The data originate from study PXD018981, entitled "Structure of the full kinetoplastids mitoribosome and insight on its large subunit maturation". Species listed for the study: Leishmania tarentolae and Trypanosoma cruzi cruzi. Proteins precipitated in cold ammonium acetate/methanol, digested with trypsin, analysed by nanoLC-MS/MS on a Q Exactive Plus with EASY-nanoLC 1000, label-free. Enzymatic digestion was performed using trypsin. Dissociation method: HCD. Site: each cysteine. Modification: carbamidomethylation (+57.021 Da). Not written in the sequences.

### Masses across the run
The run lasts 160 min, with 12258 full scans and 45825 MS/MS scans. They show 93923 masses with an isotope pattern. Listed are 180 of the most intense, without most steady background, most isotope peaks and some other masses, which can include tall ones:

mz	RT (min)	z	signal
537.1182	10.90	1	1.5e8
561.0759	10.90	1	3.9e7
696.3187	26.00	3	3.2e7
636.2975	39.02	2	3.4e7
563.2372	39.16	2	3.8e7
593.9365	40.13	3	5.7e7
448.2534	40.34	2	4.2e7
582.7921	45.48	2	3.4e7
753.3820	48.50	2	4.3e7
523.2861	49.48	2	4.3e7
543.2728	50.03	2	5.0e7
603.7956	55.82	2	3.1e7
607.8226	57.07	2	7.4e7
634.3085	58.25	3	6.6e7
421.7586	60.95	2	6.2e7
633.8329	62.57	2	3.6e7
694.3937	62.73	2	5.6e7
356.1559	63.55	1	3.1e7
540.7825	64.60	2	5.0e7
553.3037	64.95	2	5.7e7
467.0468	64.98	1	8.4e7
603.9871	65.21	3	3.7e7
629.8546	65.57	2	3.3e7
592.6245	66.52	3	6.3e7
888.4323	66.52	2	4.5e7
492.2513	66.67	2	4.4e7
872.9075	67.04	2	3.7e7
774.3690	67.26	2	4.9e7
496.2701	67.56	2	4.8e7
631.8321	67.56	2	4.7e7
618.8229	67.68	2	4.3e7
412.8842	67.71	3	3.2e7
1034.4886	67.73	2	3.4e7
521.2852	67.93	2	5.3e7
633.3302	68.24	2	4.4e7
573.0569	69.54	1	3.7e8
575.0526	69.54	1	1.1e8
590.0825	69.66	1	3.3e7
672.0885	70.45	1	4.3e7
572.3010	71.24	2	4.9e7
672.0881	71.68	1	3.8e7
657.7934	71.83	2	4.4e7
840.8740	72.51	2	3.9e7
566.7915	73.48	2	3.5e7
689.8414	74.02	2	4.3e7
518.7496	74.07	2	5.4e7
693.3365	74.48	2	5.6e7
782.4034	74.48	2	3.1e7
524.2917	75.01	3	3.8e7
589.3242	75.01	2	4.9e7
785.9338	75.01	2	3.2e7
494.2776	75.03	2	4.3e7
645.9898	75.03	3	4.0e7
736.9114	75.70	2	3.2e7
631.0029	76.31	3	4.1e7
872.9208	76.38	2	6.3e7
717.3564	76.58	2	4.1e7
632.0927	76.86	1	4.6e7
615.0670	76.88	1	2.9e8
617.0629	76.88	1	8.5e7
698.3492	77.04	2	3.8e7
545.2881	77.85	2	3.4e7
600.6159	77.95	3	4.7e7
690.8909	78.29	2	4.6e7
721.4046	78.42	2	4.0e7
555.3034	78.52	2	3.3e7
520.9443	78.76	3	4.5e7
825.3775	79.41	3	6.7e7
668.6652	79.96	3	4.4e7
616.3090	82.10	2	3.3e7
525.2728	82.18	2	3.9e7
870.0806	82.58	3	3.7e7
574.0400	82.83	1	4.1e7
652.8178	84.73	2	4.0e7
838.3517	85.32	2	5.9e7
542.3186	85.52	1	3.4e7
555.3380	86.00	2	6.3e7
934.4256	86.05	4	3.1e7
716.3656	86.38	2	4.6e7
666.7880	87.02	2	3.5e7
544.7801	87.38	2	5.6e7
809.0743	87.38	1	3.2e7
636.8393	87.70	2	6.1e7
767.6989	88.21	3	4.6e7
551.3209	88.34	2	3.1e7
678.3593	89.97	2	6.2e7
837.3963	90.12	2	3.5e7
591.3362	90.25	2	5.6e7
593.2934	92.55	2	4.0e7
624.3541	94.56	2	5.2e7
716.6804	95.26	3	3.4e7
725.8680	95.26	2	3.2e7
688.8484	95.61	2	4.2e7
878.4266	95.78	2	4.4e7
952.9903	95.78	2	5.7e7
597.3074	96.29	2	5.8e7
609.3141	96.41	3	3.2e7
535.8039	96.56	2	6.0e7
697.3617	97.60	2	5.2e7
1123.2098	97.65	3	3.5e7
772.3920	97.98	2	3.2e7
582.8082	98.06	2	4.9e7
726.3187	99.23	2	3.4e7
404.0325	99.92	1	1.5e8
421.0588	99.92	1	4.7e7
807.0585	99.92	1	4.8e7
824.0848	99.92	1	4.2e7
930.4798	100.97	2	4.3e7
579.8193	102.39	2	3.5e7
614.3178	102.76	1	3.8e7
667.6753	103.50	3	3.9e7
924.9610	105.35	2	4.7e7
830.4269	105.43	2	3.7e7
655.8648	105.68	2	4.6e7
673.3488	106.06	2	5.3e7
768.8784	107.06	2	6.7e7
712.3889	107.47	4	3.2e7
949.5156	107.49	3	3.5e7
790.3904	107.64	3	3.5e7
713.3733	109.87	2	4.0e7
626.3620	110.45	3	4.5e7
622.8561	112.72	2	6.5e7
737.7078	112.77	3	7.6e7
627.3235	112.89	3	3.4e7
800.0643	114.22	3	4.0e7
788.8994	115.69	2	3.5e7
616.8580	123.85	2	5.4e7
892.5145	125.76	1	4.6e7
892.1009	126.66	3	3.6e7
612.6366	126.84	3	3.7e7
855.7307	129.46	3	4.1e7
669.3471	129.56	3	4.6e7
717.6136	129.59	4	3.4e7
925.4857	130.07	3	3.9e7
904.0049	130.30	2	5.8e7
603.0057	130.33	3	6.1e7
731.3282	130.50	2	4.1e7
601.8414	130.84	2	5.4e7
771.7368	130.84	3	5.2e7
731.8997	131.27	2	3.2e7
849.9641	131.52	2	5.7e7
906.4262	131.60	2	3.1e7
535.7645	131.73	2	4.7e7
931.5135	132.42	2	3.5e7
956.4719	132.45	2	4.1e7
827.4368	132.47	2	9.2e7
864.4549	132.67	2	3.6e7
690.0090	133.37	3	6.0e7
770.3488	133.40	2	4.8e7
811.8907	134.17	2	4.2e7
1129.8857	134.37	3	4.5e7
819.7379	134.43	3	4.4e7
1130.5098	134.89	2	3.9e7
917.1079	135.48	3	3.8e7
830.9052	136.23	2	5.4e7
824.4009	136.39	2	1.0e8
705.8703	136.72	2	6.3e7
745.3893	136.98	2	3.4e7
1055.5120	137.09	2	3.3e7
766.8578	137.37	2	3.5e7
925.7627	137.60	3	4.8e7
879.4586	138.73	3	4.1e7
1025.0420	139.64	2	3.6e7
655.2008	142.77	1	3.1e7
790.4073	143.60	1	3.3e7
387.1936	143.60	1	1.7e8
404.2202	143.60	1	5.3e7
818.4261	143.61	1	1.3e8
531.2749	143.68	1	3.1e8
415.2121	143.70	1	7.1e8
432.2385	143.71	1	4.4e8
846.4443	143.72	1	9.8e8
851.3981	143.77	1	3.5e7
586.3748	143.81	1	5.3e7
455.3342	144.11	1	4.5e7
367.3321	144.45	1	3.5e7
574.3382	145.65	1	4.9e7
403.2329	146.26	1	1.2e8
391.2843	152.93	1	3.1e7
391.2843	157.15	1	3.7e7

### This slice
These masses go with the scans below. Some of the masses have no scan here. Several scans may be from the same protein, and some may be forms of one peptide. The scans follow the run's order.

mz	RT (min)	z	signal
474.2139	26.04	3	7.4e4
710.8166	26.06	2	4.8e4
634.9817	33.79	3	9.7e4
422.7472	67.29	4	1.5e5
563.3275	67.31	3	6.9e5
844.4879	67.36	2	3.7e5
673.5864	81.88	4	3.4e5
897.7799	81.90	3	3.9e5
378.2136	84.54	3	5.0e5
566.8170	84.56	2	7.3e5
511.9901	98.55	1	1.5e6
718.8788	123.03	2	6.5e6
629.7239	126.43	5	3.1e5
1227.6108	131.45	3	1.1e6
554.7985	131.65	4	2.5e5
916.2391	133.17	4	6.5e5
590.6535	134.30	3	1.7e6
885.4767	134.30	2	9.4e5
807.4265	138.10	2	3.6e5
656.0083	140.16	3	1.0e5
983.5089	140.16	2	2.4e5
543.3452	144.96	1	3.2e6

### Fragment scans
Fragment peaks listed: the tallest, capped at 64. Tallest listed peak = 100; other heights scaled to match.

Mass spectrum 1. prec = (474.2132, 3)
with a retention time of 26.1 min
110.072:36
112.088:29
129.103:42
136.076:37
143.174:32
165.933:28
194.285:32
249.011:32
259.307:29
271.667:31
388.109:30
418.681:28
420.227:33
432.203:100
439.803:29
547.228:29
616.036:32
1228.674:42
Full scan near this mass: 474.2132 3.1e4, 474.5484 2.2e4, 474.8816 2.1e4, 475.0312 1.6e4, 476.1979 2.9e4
Ranked matches:
1. YKQQNPDDPCR: probable
Source protein: Uncharacterized protein (LtaPh_0500300, A0A640K9E8)
Fragment ions: 112.088 (immonium R-NH3) | 136.076 (immonium Y) | 420.227 (b3) | 432.203 (y3) | 547.228 (y4)

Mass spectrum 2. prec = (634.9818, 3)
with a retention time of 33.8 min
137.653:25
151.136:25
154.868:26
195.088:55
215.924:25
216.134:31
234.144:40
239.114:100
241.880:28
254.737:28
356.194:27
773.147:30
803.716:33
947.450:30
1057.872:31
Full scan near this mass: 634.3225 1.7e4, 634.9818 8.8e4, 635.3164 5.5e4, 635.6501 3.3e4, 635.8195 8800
Ranked matches:
1. THEAGDEEPHRTPLVSK: uncertain
Source protein: Uncharacterized protein (LtaPh_3106600, A0A640KP88), if the peptide is right
Fragment ions: 216.134 (y2-H2O) | 234.144 (y2) | 239.114 (b2)

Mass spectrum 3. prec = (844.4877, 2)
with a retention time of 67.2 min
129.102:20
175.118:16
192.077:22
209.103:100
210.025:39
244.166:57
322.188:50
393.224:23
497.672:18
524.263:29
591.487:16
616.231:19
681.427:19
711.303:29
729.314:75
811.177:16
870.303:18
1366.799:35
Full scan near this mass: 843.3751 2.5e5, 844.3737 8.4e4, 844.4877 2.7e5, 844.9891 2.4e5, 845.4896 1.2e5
Ranked matches:
1. AHLAMVQQKPVQLPK: probable
Source protein: Uncharacterized protein (LtaPh_3106600, A0A640KP88)
Fragment ions: 129.102 (y1-H2O) | 209.103 (b2) | 244.166 (y2) | 322.188 (b3) | 393.224 (b4) | 524.263 (b5) | 681.427 (y6) | 1366.799 (y12)

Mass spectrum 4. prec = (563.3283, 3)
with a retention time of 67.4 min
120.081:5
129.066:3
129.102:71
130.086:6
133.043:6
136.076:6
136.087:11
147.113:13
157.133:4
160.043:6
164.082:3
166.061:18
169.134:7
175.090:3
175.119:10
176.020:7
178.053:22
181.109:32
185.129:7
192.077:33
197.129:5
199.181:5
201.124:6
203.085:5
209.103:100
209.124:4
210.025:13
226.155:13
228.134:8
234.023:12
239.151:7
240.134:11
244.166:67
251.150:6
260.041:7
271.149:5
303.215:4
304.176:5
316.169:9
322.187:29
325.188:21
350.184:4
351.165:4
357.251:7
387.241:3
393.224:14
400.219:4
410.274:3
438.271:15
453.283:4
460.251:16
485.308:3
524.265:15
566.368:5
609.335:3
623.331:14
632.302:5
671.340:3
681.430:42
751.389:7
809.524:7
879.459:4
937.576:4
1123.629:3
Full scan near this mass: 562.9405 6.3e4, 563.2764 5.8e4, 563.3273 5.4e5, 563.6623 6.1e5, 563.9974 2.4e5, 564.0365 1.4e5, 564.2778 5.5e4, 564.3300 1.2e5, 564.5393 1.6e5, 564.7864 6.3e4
The same neutral mass as scan 3, at another charge and at about the same time. Recurring here: that scan's b2, b3, b4, b5, y2 and y6.
Ranked matches:
1. AHLAMVQQKPVQLPK: secure
Source protein: Uncharacterized protein (LtaPh_3106600, A0A640KP88)
Fragment ions: 129.102 (y1-H2O) | 130.086 (y1-NH3) | 147.113 (y1) | 157.133 (internal LA-CO) | 169.134 (internal PV-CO) | 175.090 (internal AM-CO) | 181.109 (a2) | 185.129 (internal LA) | 197.129 (internal PV) | 203.085 (internal AM) | 209.103 (b2) | 226.155 (y2-H2O) | 228.134 (internal VQ) | 244.166 (y2) | 251.150 (internal HL) | 304.176 (b3-H2O) | 316.169 (internal LAM) | 322.187 (b3) | 325.188 (internal PVQ) | 357.251 (y3) | 393.224 (b4) | 438.271 (internal PVQL) | 453.283 (internal QKPV) | 485.308 (y4) | 524.265 (b5) | 623.331 (b6) | 681.430 (y6) | 751.389 (b7) | 809.524 (y7) | 937.576 (y8)

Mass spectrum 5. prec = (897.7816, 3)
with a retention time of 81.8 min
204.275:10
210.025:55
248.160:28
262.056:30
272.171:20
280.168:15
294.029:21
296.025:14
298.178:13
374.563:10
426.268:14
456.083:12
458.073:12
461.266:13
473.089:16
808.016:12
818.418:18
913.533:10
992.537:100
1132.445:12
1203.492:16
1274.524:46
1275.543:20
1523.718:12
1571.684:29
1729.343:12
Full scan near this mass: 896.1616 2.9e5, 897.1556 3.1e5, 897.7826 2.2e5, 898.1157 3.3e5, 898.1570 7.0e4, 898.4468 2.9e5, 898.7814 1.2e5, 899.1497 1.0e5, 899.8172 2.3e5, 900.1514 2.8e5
Ranked matches:
1. ASSDNEGDREAAAPSIKPFSTVNVTK: probable
Source protein: Uncharacterized protein (LtaPh_3106600, A0A640KP88)
Fragment ions: 248.160 (y2) | 426.268 (internal PSIK) | 461.266 (y4) | 992.537 (y9) | 1132.445 (b11) | 1203.492 (b12) | 1274.524 (b13) | 1571.684 (b16)

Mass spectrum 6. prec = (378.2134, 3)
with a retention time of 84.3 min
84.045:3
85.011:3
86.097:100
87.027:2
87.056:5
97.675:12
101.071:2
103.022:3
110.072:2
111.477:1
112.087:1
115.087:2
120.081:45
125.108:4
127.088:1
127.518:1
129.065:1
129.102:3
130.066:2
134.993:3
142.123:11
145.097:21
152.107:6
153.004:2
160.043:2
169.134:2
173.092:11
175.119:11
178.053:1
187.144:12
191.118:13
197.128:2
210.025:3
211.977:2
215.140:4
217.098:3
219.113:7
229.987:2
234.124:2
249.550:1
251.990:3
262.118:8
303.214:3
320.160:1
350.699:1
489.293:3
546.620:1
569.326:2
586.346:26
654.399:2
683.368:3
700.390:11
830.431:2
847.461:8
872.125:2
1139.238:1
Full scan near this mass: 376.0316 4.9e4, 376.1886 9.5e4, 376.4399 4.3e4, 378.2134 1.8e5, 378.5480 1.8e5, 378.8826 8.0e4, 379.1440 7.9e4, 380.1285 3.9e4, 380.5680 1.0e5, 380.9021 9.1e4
Ranked matches:
1. LTAFNPWKR: secure
Source protein: Uncharacterized protein (LtaPh_0500300, A0A640K9E8)
Fragment ions: 86.097 (immonium L/I) | 87.056 (immonium N) | 112.087 (immonium R-NH3) | 120.081 (immonium F) | 145.097 (internal TA-CO) | 173.092 (internal TA) | 175.119 (y1) | 187.144 (a2) | 191.118 (internal AF-CO) | 197.128 (b2-H2O) | 215.140 (b2) | 219.113 (internal AF) | 234.124 (internal FN-CO) | 262.118 (internal FN) | 303.214 (y2) | 320.160 (internal TAF) | 350.699 (y5++) | 489.293 (y3) | 569.326 (y4-NH3) | 586.346 (y4) | 683.368 (y5-NH3) | 700.390 (y5) | 847.461 (y6)

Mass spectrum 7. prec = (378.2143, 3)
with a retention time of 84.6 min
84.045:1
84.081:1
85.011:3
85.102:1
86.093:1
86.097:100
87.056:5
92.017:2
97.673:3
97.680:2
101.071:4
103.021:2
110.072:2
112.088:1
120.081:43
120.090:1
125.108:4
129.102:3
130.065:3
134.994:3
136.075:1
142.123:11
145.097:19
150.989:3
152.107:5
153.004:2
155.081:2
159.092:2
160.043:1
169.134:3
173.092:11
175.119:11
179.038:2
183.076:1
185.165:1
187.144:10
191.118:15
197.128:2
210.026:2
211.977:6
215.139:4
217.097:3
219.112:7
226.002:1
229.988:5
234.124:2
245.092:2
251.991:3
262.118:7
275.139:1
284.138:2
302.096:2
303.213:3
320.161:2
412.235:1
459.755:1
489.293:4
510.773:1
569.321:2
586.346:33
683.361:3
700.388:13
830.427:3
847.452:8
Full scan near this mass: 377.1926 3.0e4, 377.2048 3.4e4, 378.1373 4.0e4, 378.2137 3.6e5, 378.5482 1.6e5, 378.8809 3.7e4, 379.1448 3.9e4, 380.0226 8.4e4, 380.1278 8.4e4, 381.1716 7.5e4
Same precursor as scan 6 and at about the same time. Recurring here: that scan's b2, y1, y2, y3, y4, y5 and y6.
Ranked matches:
1. LTAFNPWKR: secure
Source protein: Uncharacterized protein (LtaPh_0500300, A0A640K9E8)
Fragment ions: 84.081 (immonium K-NH3) | 86.097 (immonium L/I) | 87.056 (immonium N) | 112.088 (immonium R-NH3) | 120.081 (immonium F) | 145.097 (internal TA-CO) | 155.081 (internal TA-H2O) | 159.092 (immonium W) | 173.092 (internal TA) | 175.119 (y1) | 187.144 (a2) | 191.118 (internal AF-CO) | 197.128 (b2-H2O) | 215.139 (b2) | 219.112 (internal AF) | 234.124 (internal FN-CO) | 262.118 (internal FN) | 284.138 (internal PW) | 303.213 (y2) | 320.161 (internal TAF) | 412.235 (internal PWK) | 459.755 (y7++) | 489.293 (y3) | 569.321 (y4-NH3) | 586.346 (y4) | 683.361 (y5-NH3) | 700.388 (y5) | 830.427 (b7) | 847.452 (y6)

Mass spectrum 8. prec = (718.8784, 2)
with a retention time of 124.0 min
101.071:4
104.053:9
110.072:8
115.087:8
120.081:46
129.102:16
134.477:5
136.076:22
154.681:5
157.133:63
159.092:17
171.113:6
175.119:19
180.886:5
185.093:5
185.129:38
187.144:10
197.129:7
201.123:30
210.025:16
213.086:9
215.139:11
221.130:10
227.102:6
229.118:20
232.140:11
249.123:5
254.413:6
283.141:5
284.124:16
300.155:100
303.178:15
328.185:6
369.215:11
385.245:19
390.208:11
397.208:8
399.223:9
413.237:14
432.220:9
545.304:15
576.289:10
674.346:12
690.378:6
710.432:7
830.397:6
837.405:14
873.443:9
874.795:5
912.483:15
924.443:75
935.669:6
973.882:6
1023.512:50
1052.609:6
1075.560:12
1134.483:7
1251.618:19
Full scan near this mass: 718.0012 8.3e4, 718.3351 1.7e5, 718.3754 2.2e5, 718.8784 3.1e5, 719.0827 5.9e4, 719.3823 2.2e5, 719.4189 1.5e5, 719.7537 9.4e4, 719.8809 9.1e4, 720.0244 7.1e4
Ranked matches: unidentified

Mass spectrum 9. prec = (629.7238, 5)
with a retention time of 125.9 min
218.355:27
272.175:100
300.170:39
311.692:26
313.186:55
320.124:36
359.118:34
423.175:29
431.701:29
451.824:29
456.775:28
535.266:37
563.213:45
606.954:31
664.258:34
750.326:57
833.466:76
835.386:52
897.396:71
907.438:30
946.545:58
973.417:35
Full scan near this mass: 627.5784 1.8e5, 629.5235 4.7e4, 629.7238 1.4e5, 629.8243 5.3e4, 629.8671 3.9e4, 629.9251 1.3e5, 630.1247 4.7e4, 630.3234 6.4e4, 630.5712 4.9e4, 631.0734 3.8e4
Ranked matches: unidentified

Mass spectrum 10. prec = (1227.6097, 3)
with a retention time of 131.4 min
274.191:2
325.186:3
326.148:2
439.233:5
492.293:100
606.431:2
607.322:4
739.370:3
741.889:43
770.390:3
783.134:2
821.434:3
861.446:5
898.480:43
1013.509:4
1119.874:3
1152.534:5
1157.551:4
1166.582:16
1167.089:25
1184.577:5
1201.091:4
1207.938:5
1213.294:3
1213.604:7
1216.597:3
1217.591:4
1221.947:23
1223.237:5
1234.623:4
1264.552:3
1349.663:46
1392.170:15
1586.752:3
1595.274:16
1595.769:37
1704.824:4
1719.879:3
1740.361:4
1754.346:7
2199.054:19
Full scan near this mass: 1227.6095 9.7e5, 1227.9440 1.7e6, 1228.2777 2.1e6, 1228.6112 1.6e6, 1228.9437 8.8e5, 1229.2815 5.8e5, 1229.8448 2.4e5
Ranked matches: not identified

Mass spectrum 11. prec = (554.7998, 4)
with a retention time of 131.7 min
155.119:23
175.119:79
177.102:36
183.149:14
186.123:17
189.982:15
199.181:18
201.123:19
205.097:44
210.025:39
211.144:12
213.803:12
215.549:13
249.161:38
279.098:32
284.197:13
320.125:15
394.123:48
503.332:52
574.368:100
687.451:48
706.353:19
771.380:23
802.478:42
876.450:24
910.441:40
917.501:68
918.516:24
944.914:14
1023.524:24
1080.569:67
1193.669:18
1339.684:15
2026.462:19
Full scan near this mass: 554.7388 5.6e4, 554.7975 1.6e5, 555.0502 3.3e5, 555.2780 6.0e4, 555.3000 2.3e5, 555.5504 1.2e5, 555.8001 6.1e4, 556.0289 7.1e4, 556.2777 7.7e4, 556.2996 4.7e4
Ranked matches:
1. FGGGKTTGFGLIYDDLASLKR: secure
Source protein: 40S ribosomal protein S24 (LtaPh_3629300, A0A640KUV0)
Fragment ions: 175.119 (y1) | 177.102 (a2) | 186.123 (internal GK) | 201.123 (internal SL) | 205.097 (b2) | 279.098 (internal YD) | 284.197 (internal GLI) | 394.123 (internal YDD) | 503.332 (y4) | 574.368 (y5) | 687.451 (y6) | 706.353 (b8) | 802.478 (y7) | 910.441 (b10) | 917.501 (y8) | 1023.524 (b11) | 1080.569 (y9)

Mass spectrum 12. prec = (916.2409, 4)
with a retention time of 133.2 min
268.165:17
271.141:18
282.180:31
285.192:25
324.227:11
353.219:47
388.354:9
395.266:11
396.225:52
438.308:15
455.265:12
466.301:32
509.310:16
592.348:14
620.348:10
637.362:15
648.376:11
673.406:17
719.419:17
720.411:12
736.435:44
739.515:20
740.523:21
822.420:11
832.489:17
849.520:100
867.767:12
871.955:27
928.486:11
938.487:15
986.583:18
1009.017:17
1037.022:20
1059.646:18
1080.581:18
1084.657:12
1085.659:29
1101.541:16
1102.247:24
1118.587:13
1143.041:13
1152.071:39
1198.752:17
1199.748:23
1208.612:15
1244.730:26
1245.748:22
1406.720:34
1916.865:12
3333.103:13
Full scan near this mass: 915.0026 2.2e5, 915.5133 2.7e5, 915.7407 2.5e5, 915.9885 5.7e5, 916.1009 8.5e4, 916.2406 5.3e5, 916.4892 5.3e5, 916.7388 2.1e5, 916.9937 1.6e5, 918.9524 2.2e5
Ranked matches:
1. APLAIGNVLPLGQITEGCIVCNVEAKVGDRGTIAR: probable
Source protein: Putative 60S ribosomal protein L8 (C3747_170g49, A0A2V2W571, Trypanosoma cruzi)
Fragment ions: 268.165 (internal PLG) | 271.141 (internal GNV) | 282.180 (b3) | 285.192 (internal KVG) | 324.227 (internal LPL) | 353.219 (b4) | 395.266 (internal PLAI) | 396.225 (internal PLGQ) | 438.308 (a5) | 466.301 (b5) | 509.310 (internal PLGQI) | 620.348 (b7-NH3) | 637.362 (b7) | 673.406 (y6) | 719.419 (b8-NH3) | 736.435 (b8) | 832.489 (b9-NH3) | 849.520 (b9) | 938.487 (y26+++) | 1059.646 (b11) | 1244.730 (b13)

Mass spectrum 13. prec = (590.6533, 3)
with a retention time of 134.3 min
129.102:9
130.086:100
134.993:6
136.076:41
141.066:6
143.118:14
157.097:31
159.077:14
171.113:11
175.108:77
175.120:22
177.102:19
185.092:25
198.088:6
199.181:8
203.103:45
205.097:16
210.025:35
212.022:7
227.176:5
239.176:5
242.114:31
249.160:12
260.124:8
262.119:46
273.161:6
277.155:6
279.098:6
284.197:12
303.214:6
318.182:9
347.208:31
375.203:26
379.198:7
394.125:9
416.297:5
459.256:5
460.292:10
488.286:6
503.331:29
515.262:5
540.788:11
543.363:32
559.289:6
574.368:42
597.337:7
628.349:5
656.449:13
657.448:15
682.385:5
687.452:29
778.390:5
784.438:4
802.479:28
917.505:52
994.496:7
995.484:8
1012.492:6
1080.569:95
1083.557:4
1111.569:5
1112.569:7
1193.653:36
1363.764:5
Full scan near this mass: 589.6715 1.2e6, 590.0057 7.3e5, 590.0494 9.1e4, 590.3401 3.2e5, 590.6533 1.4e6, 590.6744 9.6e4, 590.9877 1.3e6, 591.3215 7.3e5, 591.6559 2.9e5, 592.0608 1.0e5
Against scan 11, this peptide measures about 446.23 Da lighter. Shared peaks include scan 11's y1, y4, y5, y6, y7, y8 and y9. Moved by the same mass: that scan's b8 to 260.124 (b3 here).
Ranked matches:
1. TTGFGLIYDDLASLKR: secure
Source protein: 40S ribosomal protein S24 (LtaPh_3629300, A0A640KUV0)
Fragment ions: 136.076 (immonium Y) | 141.066 (internal TG-H2O) | 143.118 (internal GL-CO) | 159.077 (internal TG) | 171.113 (internal GL) | 175.108 (a2) | 175.120 (y1) | 177.102 (internal GF-CO) | 185.092 (b2-H2O) | 199.181 (internal LI-CO) | 203.103 (b2) | 205.097 (internal GF) | 227.176 (internal LI) | 242.114 (b3-H2O) | 249.160 (internal IY-CO) | 260.124 (b3) | 262.119 (internal GFG) | 277.155 (internal IY) | 279.098 (internal YD) | 284.197 (internal GLI) | 303.214 (y2) | 318.182 (internal FGL) | 375.203 (internal GFGL) | 394.125 (internal YDD) | 416.297 (y3) | 459.256 (y8++) | 503.331 (y4) | 540.788 (y9++) | 559.289 (b6-H2O) | 574.368 (y5) | 682.385 (y12++) | 687.452 (y6) | 802.479 (y7) | 917.505 (y8) | 1080.569 (y9) | 1193.653 (y10) | 1363.764 (y12)

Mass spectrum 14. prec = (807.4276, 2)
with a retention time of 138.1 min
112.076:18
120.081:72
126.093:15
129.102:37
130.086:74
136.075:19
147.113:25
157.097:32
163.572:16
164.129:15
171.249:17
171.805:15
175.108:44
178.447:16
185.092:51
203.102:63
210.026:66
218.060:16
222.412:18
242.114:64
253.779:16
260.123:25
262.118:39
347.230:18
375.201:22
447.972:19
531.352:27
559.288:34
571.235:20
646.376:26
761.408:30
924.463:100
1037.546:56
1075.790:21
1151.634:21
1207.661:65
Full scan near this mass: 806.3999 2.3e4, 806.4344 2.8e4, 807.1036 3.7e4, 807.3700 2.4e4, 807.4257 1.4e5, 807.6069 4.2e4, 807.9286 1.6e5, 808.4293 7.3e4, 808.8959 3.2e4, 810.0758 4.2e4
Against scan 13, this peptide measures about 156.10 Da lighter. The peaks in common include scan 13's b2 and b3. Shifted by that mass: that scan's y2 to 147.113 (y1 here), y4 to 347.230 (y3 here), y6 to 531.352 (y5 here), y7 to 646.376 (y6 here), y8 to 761.408 (y7 here).
Ranked matches:
1. TTGFGLIYDDLASLK: secure
Source protein: 40S ribosomal protein S24 (LtaPh_3629300, A0A640KUV0)
Fragment ions: 120.081 (immonium F) | 129.102 (y1-H2O) | 130.086 (y1-NH3) | 136.075 (immonium Y) | 147.113 (y1) | 175.108 (a2) | 185.092 (b2-H2O) | 203.102 (b2) | 242.114 (b3-H2O) | 260.123 (b3) | 262.118 (internal GFG) | 347.230 (y3) | 375.201 (internal GFGL) | 531.352 (y5) | 559.288 (b6-H2O) | 646.376 (y6) | 761.408 (y7) | 924.463 (y8) | 1037.546 (y9) | 1207.661 (y11)

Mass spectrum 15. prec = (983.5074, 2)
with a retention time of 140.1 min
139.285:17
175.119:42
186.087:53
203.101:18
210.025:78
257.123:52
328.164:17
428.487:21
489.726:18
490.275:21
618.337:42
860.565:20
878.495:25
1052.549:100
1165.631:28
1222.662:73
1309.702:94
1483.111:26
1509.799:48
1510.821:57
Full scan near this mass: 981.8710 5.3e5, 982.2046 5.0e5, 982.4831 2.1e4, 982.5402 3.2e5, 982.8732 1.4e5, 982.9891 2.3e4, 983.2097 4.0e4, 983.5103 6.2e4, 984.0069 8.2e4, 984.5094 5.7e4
Ranked matches:
1. GQAAESLSGISSFIGALAMR: secure
Source protein: Uncharacterized protein (LtaPh_3106600, A0A640KP88)
Fragment ions: 175.119 (y1) | 186.087 (b2) | 257.123 (b3) | 328.164 (b4) | 490.275 (y4) | 618.337 (y6) | 878.495 (y8) | 1052.549 (y10) | 1165.631 (y11) | 1222.662 (y12) | 1309.702 (y13) | 1509.799 (y15)

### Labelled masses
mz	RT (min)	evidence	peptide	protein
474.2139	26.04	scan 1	YKQQNPDDPCR	Uncharacterized protein (A0A640K9E8)
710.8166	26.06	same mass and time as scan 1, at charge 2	YKQQNPDDPCR	Uncharacterized protein (A0A640K9E8)
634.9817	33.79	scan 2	THEAGDEEPHRTPLVSK (uncertain)	Uncharacterized protein (A0A640KP88), if the peptide is right
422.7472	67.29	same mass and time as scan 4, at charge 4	AHLAMVQQKPVQLPK	Uncharacterized protein (A0A640KP88)
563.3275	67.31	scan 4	AHLAMVQQKPVQLPK	Uncharacterized protein (A0A640KP88)
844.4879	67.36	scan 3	AHLAMVQQKPVQLPK	Uncharacterized protein (A0A640KP88)
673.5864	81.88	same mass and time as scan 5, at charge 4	ASSDNEGDREAAAPSIKPFSTVNVTK	Uncharacterized protein (A0A640KP88)
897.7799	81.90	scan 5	ASSDNEGDREAAAPSIKPFSTVNVTK	Uncharacterized protein (A0A640KP88)
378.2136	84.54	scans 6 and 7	LTAFNPWKR	Uncharacterized protein (A0A640K9E8)
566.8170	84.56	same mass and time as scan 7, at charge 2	LTAFNPWKR	Uncharacterized protein (A0A640K9E8)
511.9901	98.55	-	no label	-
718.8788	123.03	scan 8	no label	-
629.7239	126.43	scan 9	no label	-
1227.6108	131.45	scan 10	no label	-
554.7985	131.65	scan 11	FGGGKTTGFGLIYDDLASLKR	40S ribosomal protein S24 (A0A640KUV0)
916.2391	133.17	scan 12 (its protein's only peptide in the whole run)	APLAIGNVLPLGQITEGCIVCNVEAKVGDRGTIAR	Putative 60S ribosomal protein L8 (A0A2V2W571) (rests on one peptide)
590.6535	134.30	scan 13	TTGFGLIYDDLASLKR	40S ribosomal protein S24 (A0A640KUV0)
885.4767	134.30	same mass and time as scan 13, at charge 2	TTGFGLIYDDLASLKR	40S ribosomal protein S24 (A0A640KUV0)
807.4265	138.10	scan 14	TTGFGLIYDDLASLK	40S ribosomal protein S24 (A0A640KUV0)
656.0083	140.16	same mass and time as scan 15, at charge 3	GQAAESLSGISSFIGALAMR	Uncharacterized protein (A0A640KP88)
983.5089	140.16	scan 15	GQAAESLSGISSFIGALAMR	Uncharacterized protein (A0A640KP88)
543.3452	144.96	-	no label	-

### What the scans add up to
- Scans 1, 6 and 7: 2 peptides of Uncharacterized protein (LtaPh_0500300, A0A640K9E8). These scans cover residues 13-21 and 44-54 of its 139 residues.
- Scans 3, 4, 5 and 15: 3 peptides of Uncharacterized protein (LtaPh_3106600, A0A640KP88). These scans cover residues 278-297 and 440-480 of its 923 residues. Scan 2 may belong here too.
- Scans 11, 13 and 14: 3 peptides of 40S ribosomal protein S24 (LtaPh_3629300, A0A640KUV0). These scans cover residues 71-91 of its 137 residues.